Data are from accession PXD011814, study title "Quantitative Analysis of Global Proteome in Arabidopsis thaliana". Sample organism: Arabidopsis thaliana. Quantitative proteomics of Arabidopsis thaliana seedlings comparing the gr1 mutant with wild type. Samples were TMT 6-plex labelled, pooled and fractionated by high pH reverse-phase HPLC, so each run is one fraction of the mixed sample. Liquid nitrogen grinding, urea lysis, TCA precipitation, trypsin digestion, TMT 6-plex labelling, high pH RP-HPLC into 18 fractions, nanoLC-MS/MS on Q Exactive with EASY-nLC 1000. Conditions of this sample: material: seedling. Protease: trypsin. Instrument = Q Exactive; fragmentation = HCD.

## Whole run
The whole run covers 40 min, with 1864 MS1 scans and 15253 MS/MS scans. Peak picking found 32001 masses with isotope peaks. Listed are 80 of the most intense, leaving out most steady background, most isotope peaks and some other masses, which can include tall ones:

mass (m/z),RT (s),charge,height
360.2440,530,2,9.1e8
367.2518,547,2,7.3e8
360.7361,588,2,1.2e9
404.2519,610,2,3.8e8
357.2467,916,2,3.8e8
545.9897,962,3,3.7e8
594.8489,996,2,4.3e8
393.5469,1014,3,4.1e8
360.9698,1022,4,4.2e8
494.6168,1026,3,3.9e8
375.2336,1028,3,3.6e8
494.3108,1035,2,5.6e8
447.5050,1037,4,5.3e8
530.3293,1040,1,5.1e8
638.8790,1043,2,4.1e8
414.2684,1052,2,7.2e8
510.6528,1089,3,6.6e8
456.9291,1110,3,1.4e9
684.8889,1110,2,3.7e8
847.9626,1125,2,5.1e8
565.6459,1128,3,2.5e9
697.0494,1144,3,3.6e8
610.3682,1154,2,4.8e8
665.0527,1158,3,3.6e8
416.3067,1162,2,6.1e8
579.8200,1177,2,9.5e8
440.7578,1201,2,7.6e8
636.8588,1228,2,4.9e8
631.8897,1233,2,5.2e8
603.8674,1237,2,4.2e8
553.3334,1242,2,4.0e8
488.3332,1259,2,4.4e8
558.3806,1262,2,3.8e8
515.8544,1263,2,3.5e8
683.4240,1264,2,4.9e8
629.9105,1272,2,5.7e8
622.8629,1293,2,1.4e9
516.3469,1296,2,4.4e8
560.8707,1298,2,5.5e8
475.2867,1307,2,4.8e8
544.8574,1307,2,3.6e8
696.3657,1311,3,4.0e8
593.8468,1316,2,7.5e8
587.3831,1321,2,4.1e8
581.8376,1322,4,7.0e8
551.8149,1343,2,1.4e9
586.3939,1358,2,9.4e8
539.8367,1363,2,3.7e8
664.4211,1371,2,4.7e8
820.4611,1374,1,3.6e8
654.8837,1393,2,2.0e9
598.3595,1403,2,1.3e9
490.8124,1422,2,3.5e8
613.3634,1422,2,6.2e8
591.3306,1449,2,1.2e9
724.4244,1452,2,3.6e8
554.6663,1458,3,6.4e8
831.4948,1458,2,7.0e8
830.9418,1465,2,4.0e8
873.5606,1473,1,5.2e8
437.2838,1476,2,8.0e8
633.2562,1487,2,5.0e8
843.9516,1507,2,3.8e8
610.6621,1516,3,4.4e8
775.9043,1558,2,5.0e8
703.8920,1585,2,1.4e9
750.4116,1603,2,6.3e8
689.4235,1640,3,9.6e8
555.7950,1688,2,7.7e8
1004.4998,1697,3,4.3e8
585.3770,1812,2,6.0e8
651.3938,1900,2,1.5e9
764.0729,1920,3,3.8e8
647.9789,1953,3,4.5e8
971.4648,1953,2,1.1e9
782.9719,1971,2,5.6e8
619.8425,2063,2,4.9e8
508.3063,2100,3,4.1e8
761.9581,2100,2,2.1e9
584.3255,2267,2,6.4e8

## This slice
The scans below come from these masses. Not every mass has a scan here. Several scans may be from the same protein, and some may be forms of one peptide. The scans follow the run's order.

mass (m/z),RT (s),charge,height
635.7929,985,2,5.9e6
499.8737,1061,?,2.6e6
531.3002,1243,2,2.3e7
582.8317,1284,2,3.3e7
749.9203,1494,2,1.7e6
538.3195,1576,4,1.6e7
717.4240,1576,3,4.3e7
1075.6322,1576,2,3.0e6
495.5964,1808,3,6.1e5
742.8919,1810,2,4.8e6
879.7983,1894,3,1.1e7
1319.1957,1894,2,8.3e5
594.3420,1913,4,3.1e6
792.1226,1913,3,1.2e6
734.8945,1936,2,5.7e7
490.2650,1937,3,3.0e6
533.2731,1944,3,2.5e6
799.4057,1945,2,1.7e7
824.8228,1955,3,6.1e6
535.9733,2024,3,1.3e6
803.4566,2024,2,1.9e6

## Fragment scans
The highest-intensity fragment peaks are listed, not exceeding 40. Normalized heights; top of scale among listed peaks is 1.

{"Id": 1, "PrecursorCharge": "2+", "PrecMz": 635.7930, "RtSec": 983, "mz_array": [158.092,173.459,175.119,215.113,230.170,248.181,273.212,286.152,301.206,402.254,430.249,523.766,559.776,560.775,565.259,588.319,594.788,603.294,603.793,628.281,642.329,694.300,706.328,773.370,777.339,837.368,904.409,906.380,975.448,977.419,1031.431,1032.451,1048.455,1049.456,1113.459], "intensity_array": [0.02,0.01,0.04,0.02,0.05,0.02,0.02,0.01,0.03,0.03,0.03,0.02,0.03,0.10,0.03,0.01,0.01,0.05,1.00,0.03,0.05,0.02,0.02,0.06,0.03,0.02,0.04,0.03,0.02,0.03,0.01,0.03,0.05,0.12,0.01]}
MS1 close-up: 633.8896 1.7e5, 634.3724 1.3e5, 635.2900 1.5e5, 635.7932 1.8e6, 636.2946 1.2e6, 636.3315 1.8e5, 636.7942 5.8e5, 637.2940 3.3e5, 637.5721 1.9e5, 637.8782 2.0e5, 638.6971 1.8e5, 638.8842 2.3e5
Proposed sequence: (+229.16)-AEM(+15.99)EMMAGR (very likely)
Assigned peaks: {"parent-CH4SO^2": 603.79, "b5-CH4SO": 773.37, "intact tag": 230.17, "b4-CH4SO": 642.33, "y1": 175.12, "b6-CH4SO": 904.41, "y7-CH4SO": 777.34, "y5": 565.26, "a2": 402.25, "y8-CH4SO": 906.38, "b2": 430.25, "b1": 301.21, "b7-CH4SO": 975.45, "b4": 706.33, "y1-NH3": 158.09, "a1": 273.21, "b5": 837.37, "y2-NH3": 215.11, "y6": 694.30, "y3-NH3": 286.15}

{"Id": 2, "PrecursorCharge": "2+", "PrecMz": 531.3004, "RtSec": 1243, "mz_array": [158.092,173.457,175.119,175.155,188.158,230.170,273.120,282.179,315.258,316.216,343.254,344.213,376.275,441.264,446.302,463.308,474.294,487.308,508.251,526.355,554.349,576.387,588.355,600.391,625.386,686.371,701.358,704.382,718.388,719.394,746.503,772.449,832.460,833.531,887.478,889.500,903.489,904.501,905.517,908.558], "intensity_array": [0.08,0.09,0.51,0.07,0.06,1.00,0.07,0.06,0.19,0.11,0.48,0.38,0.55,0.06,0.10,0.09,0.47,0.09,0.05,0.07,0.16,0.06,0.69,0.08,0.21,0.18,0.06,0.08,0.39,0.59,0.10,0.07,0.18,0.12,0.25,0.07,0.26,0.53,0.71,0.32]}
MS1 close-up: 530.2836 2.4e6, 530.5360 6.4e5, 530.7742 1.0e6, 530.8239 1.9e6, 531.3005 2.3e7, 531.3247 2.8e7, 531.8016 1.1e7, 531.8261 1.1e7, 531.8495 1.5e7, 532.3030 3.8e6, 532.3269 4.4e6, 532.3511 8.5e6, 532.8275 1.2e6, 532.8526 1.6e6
Proposed sequence: (+229.16)-NPIAFDR (near certain)
Assigned peaks: {"intact tag": 230.17, "y1": 175.12, "y6": 718.39, "b1": 344.21, "b6": 887.48, "b4": 625.39, "b3": 554.35, "a1": 316.22, "y1-NH3": 158.09, "y2-NH3": 273.12, "a3": 526.36, "b5": 772.45, "b2": 441.26, "int. PIA": 282.18, "y6-NH3": 701.36, "y4": 508.25}

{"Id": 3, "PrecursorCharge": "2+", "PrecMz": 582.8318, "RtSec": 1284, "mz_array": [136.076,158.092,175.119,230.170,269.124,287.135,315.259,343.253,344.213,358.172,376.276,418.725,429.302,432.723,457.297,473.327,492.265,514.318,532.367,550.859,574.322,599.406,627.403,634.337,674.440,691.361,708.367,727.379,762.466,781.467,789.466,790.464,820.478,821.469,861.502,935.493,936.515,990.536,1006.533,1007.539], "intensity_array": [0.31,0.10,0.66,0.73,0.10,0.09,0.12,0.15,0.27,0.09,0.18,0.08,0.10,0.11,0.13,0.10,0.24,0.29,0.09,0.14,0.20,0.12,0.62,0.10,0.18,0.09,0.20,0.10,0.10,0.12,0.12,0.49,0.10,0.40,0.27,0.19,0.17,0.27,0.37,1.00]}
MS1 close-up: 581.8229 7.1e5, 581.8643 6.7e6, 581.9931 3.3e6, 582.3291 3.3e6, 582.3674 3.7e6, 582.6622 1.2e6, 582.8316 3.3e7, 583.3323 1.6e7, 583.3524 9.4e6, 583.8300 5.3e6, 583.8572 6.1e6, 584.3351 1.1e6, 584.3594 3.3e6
Proposed sequence: (+229.16)-NLGLYAER (near certain)
Assigned peaks: {"intact tag": 230.17, "y1": 175.12, "b4": 627.40, "b5": 790.46, "immonium Y": 136.08, "b3": 514.32, "b6": 861.50, "b1": 344.21, "b7": 990.54, "y6": 708.37, "parent-NH3^2": 574.32, "b2": 457.30, "a4": 599.41, "a2": 429.30, "y1-NH3": 158.09, "a5": 762.47, "y3-NH3": 358.17, "y2-NH3": 287.14}

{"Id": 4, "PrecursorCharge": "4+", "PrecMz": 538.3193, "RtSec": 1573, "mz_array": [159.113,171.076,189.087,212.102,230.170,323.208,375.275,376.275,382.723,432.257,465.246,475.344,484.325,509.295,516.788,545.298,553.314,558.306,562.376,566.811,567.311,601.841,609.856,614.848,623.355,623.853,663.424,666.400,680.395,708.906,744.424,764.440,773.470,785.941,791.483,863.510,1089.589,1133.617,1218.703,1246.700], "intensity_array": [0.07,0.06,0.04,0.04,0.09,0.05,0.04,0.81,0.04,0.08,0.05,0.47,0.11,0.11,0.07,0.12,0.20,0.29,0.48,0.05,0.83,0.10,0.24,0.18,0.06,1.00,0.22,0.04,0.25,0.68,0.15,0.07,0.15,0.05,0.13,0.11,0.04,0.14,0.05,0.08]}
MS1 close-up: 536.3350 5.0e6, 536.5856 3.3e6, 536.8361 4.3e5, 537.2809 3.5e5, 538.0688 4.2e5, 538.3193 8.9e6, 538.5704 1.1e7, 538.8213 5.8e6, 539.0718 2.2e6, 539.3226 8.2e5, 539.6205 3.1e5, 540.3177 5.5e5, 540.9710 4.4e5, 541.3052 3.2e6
Proposed sequence: (+229.16)-DRPFVTSTIIGATSVK(+229.16) (near certain)
Assigned peaks: {"b9^2": 623.85, "b8^2": 567.31, "y1": 376.28, "b11^2": 708.91, "y3": 562.38, "y2": 475.34, "b8-H2O^2": 558.31, "b10^2": 680.40, "y4": 663.42, "b9-H2O^2": 614.85, "b12^2": 744.42, "y6-H2O": 773.47, "b8": 1133.62, "y6": 791.48, "intact tag": 230.17, "b9": 1246.70, "b7^2": 516.79, "int. TS-H2O": 171.08, "b13-H2O^2": 785.94, "y4-H2O^2": 323.21, "a9": 1218.70, "int. TS": 189.09}

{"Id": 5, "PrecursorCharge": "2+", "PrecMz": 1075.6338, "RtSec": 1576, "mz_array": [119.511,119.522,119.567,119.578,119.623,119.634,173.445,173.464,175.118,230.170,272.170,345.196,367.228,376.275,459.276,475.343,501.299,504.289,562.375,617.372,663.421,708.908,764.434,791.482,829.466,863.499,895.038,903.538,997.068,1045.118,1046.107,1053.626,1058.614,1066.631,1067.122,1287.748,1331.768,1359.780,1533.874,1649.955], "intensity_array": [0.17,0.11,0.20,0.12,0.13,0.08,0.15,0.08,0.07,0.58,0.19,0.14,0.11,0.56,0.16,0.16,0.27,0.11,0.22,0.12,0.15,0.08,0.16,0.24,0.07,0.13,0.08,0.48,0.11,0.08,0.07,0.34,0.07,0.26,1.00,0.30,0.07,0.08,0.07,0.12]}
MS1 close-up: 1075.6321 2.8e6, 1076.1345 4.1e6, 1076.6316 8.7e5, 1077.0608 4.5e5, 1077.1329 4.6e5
The same neutral mass as scan 4, at another charge and at about the same time. Recurring here: that scan's b11^2, y1, y2, y3, y4 and y6.
Proposed sequence: (+229.16)-DRPFVTSTIIGATSVK(+229.16) (near certain)
Assigned peaks: {"parent-NH3^2": 1067.12, "intact tag": 230.17, "y1": 376.28, "y15^2": 903.54, "b2": 501.30, "parent-H2O^2": 1066.63, "y6": 791.48, "y3": 562.38, "y2": 475.34, "y4": 663.42, "b1": 345.20, "y14": 1649.96, "b11^2": 708.91, "b10": 1359.78, "b14-H2O^2": 829.47}

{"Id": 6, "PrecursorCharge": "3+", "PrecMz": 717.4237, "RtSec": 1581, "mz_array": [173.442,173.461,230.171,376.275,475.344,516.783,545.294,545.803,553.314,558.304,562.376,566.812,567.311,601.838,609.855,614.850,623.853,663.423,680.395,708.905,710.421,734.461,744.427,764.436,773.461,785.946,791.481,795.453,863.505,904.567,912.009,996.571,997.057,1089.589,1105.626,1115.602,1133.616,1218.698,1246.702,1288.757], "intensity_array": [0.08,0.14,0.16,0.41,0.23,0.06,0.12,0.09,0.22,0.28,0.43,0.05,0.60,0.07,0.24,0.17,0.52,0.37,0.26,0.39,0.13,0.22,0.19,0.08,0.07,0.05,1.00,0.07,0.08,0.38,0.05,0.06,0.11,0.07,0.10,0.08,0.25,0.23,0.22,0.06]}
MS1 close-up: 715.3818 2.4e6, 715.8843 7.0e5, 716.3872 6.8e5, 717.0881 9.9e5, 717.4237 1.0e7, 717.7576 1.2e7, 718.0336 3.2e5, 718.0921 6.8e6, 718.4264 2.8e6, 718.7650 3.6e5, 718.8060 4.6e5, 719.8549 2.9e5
The same neutral mass as scan 4, at another charge and at about the same time. Recurring here: that scan's b10^2, b11^2, b12^2, y1, y2, y3, y4 and y6.
Proposed sequence: (+229.16)-DRPFVTSTIIGATSVK(+229.16) (near certain)
Assigned peaks: {"y6": 791.48, "b8^2": 567.31, "b9^2": 623.85, "y3": 562.38, "y1": 376.28, "b11^2": 708.91, "y7": 904.57, "y4": 663.42, "b8-H2O^2": 558.30, "b10^2": 680.40, "b8": 1133.62, "a9": 1218.70, "y2": 475.34, "y5": 734.46, "b9": 1246.70, "b12^2": 744.43, "b9-H2O^2": 614.85, "intact tag": 230.17, "a8": 1105.63, "b8-H2O": 1115.60, "y11-H2O": 1288.76, "b7^2": 516.78, "b13-H2O^2": 785.95}

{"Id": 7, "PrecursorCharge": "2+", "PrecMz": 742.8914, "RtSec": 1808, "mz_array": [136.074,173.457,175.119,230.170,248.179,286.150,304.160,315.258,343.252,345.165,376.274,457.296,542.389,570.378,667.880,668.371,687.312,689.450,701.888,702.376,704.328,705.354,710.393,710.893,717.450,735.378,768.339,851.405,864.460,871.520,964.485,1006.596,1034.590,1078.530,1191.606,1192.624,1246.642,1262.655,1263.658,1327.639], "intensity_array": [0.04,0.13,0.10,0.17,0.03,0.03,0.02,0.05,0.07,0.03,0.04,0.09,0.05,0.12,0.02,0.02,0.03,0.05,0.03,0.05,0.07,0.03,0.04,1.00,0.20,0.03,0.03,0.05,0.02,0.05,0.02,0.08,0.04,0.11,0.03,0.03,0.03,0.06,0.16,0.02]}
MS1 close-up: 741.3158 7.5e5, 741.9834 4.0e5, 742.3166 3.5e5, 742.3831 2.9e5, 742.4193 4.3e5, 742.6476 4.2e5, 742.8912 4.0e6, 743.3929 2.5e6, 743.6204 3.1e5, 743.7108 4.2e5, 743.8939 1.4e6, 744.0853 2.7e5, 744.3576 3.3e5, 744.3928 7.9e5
Proposed sequence: (+229.16)-LNLFPGYM(+15.99)ER (near certain)
Assigned peaks: {"parent-CH4SO^2": 710.89, "b4": 717.45, "intact tag": 230.17, "b3": 570.38, "y9-CH4SO": 1078.53, "y1": 175.12, "b2": 457.30, "a7": 1006.60, "b1": 343.25, "a1": 315.26, "y7-CH4SO": 851.41, "a3": 542.39, "a4": 689.45, "b6": 871.52, "immonium Y": 136.07, "b7": 1034.59, "y6": 768.34, "y2-H2O": 286.15, "y8-CH4SO": 964.49, "y2": 304.16}

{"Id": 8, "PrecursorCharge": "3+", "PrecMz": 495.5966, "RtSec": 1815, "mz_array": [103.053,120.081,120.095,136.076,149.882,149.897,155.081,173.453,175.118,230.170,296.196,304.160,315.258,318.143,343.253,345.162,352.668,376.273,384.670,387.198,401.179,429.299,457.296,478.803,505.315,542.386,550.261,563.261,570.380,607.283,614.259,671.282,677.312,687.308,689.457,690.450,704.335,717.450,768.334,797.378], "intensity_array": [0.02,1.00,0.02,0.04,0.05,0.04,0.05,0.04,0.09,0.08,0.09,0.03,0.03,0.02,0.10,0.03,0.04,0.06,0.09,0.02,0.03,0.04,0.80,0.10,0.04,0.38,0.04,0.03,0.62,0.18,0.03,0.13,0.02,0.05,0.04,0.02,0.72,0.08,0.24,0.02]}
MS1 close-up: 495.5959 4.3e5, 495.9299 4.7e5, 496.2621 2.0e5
Same neutral mass as scan 7, in a different charge state and at about the same time. Shared peaks include scan 7's b1, b2, b3, b4, y1, y2 and y6.
Proposed sequence: (+229.16)-LNLFPGYM(+15.99)ER (near certain)
Assigned peaks: {"immonium F": 120.08, "b2": 457.30, "y6-CH4SO": 704.34, "b3": 570.38, "a3": 542.39, "y6": 768.33, "y5-CH4SO": 607.28, "y5": 671.28, "b1": 343.25, "y6^2": 384.67, "y1": 175.12, "intact tag": 230.17, "b4": 717.45, "int. PG": 155.08, "a4": 689.46, "y4-CH4SO": 550.26, "y6-CH4SO^2": 352.67, "a2": 429.30, "immonium Y": 136.08, "a1": 315.26, "y9-NH3^2": 563.26, "y2": 304.16, "y4": 614.26, "int. PGY": 318.14, "y3-CH4SO": 387.20}

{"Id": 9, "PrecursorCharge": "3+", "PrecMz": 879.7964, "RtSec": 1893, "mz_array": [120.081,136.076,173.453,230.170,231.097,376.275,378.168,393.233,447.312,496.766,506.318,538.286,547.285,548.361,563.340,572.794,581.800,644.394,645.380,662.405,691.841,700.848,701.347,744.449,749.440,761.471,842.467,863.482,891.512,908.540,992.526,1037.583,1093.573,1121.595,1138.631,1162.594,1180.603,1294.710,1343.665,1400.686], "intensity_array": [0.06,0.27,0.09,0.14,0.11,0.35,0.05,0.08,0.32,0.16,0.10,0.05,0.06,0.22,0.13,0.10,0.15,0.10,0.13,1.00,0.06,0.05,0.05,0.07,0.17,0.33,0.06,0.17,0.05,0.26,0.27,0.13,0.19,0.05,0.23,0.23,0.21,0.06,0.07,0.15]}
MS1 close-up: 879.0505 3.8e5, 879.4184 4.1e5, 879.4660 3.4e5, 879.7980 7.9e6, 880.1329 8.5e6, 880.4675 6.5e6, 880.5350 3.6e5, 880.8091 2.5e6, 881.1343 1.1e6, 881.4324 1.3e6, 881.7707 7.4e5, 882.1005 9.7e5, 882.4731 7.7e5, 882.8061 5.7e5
Proposed sequence: (+229.16)-YIGVSNETSYGVTEFVNTAK(+229.16) (near certain)
Assigned peaks: {"b4": 662.41, "y1": 376.28, "y5": 761.47, "y2": 447.31, "b7": 992.53, "immonium Y": 136.08, "y6": 908.54, "b9-H2O": 1162.59, "y8": 1138.63, "y3": 548.36, "b9": 1180.60, "b8": 1093.57, "b5": 749.44, "b6": 863.48, "b11": 1400.69, "intact tag": 230.17, "b3": 563.34, "y4-NH3": 645.38, "y7": 1037.58, "int. ET": 231.10, "b2": 506.32, "b4-H2O": 644.39, "b1": 393.23, "b10": 1343.67, "y5-NH3": 744.45, "y10": 1294.71, "immonium F": 120.08, "y8-NH3": 1121.60, "y6-NH3": 891.51, "int. TEF": 378.17}

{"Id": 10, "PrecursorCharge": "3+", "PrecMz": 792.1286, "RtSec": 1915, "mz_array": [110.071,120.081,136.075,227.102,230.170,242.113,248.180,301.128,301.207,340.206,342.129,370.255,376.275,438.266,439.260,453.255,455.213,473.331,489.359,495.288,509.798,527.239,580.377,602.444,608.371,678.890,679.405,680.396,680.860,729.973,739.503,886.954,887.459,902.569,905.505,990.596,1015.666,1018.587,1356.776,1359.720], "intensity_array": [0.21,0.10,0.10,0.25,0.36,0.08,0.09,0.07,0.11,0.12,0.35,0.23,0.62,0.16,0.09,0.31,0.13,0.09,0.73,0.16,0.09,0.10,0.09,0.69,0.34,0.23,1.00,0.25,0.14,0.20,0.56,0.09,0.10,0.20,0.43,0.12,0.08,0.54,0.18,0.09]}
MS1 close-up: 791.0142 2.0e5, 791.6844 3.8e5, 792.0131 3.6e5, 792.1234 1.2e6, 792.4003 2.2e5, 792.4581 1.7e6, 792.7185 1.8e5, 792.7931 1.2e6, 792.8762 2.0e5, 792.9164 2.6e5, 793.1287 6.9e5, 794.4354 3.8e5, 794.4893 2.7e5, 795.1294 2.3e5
Proposed sequence: (+229.16)-AHGLAPEIPEDLYHLIK(+229.16) (very likely)
Assigned peaks: {"b5": 679.41, "y2": 489.36, "y3": 602.44, "y1": 376.28, "y4": 739.50, "b8": 1018.59, "b7": 905.51, "intact tag": 230.17, "int. PED": 342.13, "b4": 608.37, "b7^2": 453.26, "int. PE": 227.10, "y9^2": 678.89, "y4^2": 370.26, "immonium H": 110.07, "y5": 902.57, "y9": 1356.78, "b3": 495.29, "b2": 438.27, "int. IPED": 455.21, "a8": 990.60, "b5^2": 340.21, "b1": 301.21, "b14^2 iso1": 887.46, "immonium Y": 136.08, "b8^2": 509.80, "a4": 580.38, "b11": 1359.72, "b14^2": 886.95, "int. YH": 301.13}

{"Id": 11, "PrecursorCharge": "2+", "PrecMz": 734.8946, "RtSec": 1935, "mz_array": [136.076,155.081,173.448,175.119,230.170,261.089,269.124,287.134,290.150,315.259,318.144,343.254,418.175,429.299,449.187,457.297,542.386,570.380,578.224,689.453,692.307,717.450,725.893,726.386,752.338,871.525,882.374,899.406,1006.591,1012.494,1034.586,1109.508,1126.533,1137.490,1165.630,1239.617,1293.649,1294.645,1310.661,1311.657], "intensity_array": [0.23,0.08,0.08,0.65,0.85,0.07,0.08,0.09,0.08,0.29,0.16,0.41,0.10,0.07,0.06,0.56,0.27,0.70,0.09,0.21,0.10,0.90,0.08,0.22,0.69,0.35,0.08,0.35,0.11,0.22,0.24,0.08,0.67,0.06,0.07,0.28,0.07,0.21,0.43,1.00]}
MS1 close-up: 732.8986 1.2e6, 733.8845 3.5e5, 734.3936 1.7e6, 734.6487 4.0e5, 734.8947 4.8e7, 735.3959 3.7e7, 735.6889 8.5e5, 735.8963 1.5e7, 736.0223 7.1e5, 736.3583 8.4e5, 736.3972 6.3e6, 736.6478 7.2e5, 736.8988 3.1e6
Against scan 8, this peptide measures about 15.99 Da lighter. Recurring here: scan 8's b1, b2, b3, b4 and y1. Shifted by that mass: that scan's y6 to 752.34.
Proposed sequence: (+229.16)-LNLFPGYMER (near certain)
Assigned peaks: {"b4": 717.45, "intact tag": 230.17, "b3": 570.38, "y6": 752.34, "y9": 1126.53, "y1": 175.12, "b2": 457.30, "b1": 343.25, "y7": 899.41, "b6": 871.53, "a1": 315.26, "a3": 542.39, "b7": 1034.59, "immonium Y": 136.08, "parent-NH3^2": 726.39, "y8": 1012.49, "a4": 689.45, "int. PGY": 318.14, "a7": 1006.59, "y3-NH3": 418.18, "int. PGYME": 578.22, "y2-NH3": 287.13, "y7-NH3": 882.37, "y9-NH3": 1109.51, "int. PG": 155.08, "parent-H2O^2": 725.89, "a2": 429.30, "b8": 1165.63, "int. ME": 261.09, "int. PGYM": 449.19}

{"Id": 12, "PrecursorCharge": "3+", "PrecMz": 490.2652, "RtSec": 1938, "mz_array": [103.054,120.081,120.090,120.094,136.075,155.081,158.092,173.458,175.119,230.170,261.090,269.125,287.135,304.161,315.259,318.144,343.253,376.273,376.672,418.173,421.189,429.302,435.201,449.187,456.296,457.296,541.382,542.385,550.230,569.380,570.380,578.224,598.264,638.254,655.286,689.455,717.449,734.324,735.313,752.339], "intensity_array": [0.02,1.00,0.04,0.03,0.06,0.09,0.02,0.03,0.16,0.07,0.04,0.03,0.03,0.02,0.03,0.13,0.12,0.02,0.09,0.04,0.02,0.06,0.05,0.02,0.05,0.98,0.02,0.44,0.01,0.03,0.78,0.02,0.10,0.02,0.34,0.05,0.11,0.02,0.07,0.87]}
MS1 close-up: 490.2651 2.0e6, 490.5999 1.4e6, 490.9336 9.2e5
Same neutral mass as scan 11, at another charge and at about the same time. The peaks in common include scan 11's b1, b2, b3, b4, y1 and y6.
Proposed sequence: (+229.16)-LNLFPGYMER (near certain)
Assigned peaks: {"immonium F": 120.08, "b2": 457.30, "y6": 752.34, "b3": 570.38, "a3": 542.39, "y5": 655.29, "y1": 175.12, "int. PGY": 318.14, "b1": 343.25, "b4": 717.45, "y4": 598.26, "int. PG": 155.08, "y6^2": 376.67, "y6-NH3": 735.31, "intact tag": 230.17, "a2": 429.30, "immonium Y": 136.08, "a4": 689.46, "y3": 435.20, "int. ME": 261.09, "y3-NH3": 418.17, "a1": 315.26, "y2-NH3": 287.14, "y2": 304.16, "y1-NH3": 158.09, "int. PGYM": 449.19, "y5-NH3": 638.25, "int. PGYME": 578.22, "y6-H2O": 734.32}

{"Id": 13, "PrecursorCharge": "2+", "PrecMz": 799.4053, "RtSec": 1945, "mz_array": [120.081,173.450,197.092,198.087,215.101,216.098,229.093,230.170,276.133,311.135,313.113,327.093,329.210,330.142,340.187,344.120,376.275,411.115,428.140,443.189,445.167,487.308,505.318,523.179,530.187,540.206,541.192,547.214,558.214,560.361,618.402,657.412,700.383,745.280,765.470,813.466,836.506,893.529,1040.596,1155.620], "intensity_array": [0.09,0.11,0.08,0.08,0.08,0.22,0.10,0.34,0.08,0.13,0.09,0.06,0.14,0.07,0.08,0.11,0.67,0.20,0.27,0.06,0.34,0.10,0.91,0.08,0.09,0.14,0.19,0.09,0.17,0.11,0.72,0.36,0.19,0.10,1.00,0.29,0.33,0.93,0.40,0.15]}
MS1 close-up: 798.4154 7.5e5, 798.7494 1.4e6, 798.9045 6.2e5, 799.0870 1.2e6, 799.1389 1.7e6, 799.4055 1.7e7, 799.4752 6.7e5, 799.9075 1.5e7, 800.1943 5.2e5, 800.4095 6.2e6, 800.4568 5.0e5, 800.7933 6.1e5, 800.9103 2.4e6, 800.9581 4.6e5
Proposed sequence: (+42.01)-ATNNDFGAFIEK(+229.16) (near certain)
Assigned peaks: {"y4": 765.47, "y6": 893.53, "y2": 505.32, "y3": 618.40, "y1": 376.28, "y7": 1040.60, "int. TNND": 445.17, "intact tag": 230.17, "y5": 836.51, "int. TN": 216.10, "b5-NH3": 541.19, "b5": 558.21, "y8": 1155.62, "b5-H2O": 540.21, "b3-H2O": 311.14, "int. NND": 344.12, "b7-NH3": 745.28, "int. NN": 229.09, "y2-H2O": 487.31, "immonium F": 120.08, "b2-H2O": 197.09, "int. TN-H2O": 198.09, "b2": 215.10, "int. FGA": 276.13, "int. TNN": 330.14, "b4": 443.19}

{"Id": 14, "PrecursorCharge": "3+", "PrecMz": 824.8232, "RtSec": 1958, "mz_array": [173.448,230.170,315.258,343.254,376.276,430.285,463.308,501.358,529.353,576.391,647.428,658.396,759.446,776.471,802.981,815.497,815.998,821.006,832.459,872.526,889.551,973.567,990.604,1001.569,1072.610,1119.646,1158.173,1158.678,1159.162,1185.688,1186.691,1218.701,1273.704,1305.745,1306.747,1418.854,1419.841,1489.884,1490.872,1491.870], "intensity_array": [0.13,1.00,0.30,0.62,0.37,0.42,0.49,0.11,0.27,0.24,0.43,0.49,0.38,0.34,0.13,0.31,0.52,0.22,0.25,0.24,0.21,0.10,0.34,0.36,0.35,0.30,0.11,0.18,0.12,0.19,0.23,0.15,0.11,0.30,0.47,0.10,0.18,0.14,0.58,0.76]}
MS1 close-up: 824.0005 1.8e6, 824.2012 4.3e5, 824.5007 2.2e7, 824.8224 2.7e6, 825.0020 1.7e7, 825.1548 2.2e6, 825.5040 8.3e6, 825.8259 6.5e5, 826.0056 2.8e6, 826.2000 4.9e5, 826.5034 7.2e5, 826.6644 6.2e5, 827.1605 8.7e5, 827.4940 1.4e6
Proposed sequence: (+229.16)-IALELAQSLK(+229.16)DPTEEK(+229.16) (toss-up)
Assigned peaks: {"intact tag": 230.17, "b1": 343.25, "y1": 376.28, "a1": 315.26, "y5": 832.46, "b11^2": 821.01}

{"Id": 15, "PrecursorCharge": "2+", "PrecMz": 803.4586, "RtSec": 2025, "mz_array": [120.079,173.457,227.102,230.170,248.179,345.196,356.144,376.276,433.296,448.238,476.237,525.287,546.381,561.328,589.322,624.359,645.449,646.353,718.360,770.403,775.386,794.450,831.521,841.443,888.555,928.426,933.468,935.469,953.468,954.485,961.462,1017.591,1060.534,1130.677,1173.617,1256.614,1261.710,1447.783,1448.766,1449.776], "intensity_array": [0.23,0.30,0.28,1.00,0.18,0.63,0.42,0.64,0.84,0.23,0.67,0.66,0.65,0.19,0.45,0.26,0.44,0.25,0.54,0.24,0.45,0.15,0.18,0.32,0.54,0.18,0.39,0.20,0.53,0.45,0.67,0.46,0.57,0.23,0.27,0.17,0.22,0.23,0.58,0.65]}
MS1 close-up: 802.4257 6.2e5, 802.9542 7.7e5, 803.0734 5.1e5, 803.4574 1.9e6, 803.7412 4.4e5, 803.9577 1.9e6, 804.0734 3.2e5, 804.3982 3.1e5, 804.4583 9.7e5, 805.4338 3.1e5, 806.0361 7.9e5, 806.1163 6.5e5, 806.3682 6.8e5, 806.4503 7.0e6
Proposed sequence: (+229.16)-DMIEGWVLGK(+229.16) (near certain)
Assigned peaks: {"intact tag": 230.17, "y2": 433.30, "b2": 476.24, "b6": 961.46, "y3": 546.38, "y1": 376.28, "b1": 345.20, "b7": 1060.53, "y6": 888.56, "b4": 718.36, "y7": 1017.59, "b3": 589.32, "b5": 775.39, "y4": 645.45, "a6": 933.47, "b8": 1173.62, "a2": 448.24, "y8": 1130.68, "y9": 1261.71, "a3": 561.33, "y5": 831.52, "parent-H2O^2": 794.45}

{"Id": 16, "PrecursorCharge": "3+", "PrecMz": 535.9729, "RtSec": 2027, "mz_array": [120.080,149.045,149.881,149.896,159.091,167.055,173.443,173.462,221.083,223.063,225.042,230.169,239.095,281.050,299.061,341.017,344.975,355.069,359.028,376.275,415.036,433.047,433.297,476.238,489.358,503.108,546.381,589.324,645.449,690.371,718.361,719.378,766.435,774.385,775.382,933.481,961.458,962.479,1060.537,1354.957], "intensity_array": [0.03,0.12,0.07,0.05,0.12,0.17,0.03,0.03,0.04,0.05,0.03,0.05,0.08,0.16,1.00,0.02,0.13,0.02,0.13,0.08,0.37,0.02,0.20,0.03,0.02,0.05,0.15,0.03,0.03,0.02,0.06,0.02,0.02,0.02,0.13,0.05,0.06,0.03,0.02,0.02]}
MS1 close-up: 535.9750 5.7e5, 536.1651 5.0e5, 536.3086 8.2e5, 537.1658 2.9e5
The same neutral mass as scan 15, at another charge and at about the same time. Shared peaks include that scan's b4, b5, b6, b7, y1, y2, y3 and y4.
Proposed sequence: (+229.16)-DMIEGWVLGK(+229.16) (near certain)
Assigned peaks: {"y2": 433.30, "y3": 546.38, "b5": 775.38, "immonium W": 159.09, "y1": 376.28, "b6": 961.46, "b4": 718.36, "intact tag": 230.17, "b3": 589.32, "b2": 476.24, "y4": 645.45, "b7": 1060.54, "a4": 690.37}

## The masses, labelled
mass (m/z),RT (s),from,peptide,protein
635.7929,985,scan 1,(+229.16)-AEM(+15.99)EMMAGR,ASP5
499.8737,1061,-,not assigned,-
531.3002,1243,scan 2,(+229.16)-NPIAFDR,AMI1
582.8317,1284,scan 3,(+229.16)-NLGLYAER,ASP5
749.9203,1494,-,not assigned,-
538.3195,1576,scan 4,(+229.16)-DRPFVTSTIIGATSVK(+229.16),F19P19.12
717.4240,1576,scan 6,(+229.16)-DRPFVTSTIIGATSVK(+229.16),F19P19.12
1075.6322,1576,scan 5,(+229.16)-DRPFVTSTIIGATSVK(+229.16),F19P19.12
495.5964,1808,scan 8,(+229.16)-LNLFPGYM(+15.99)ER,F19P19.12
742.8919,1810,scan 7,(+229.16)-LNLFPGYM(+15.99)ER,F19P19.12
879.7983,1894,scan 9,(+229.16)-YIGVSNETSYGVTEFVNTAK(+229.16),F19P19.12
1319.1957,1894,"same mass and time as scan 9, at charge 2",(+229.16)-YIGVSNETSYGVTEFVNTAK(+229.16),F19P19.12
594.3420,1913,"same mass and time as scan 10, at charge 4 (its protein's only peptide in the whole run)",(+229.16)-AHGLAPEIPEDLYHLIK(+229.16),RPS13A (or a close relative) (rests on one peptide)
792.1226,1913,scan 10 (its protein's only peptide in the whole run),(+229.16)-AHGLAPEIPEDLYHLIK(+229.16),RPS13A (or a close relative) (rests on one peptide)
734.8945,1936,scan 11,(+229.16)-LNLFPGYMER,F19P19.12
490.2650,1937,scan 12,(+229.16)-LNLFPGYMER,F19P19.12
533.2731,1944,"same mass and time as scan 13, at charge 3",(+42.01)-ATNNDFGAFIEK(+229.16),AMI1
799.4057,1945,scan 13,(+42.01)-ATNNDFGAFIEK(+229.16),AMI1
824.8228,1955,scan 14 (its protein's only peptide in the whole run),(+229.16)-IALELAQSLK(+229.16)DPTEEK(+229.16) (uncertain),"FLU, if the peptide is right (rests on one peptide)"
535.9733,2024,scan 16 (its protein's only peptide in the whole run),(+229.16)-DMIEGWVLGK(+229.16),SCPL50 (rests on one peptide)
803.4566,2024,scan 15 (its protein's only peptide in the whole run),(+229.16)-DMIEGWVLGK(+229.16),SCPL50 (rests on one peptide)

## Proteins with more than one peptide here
- Scans 1 and 3: 2 peptides of Aspartate aminotransferase, chloroplastic (ASP5, P46248). These scans cover residues 299-306 and 361-369 of its 453 residues.
- Scans 2 and 13: 2 peptides of Amidase 1 (AMI1, Q9FR37). These scans cover residues 2-13 and 102-108 of its 425 residues.
- Scans 4, 5, 6, 7, 8, 9, 11 and 12: 3 peptides of F19P19.12 protein (F19P19.12, P93818). These scans cover residues 272-291, 358-367 and 401-416 of its 453 residues.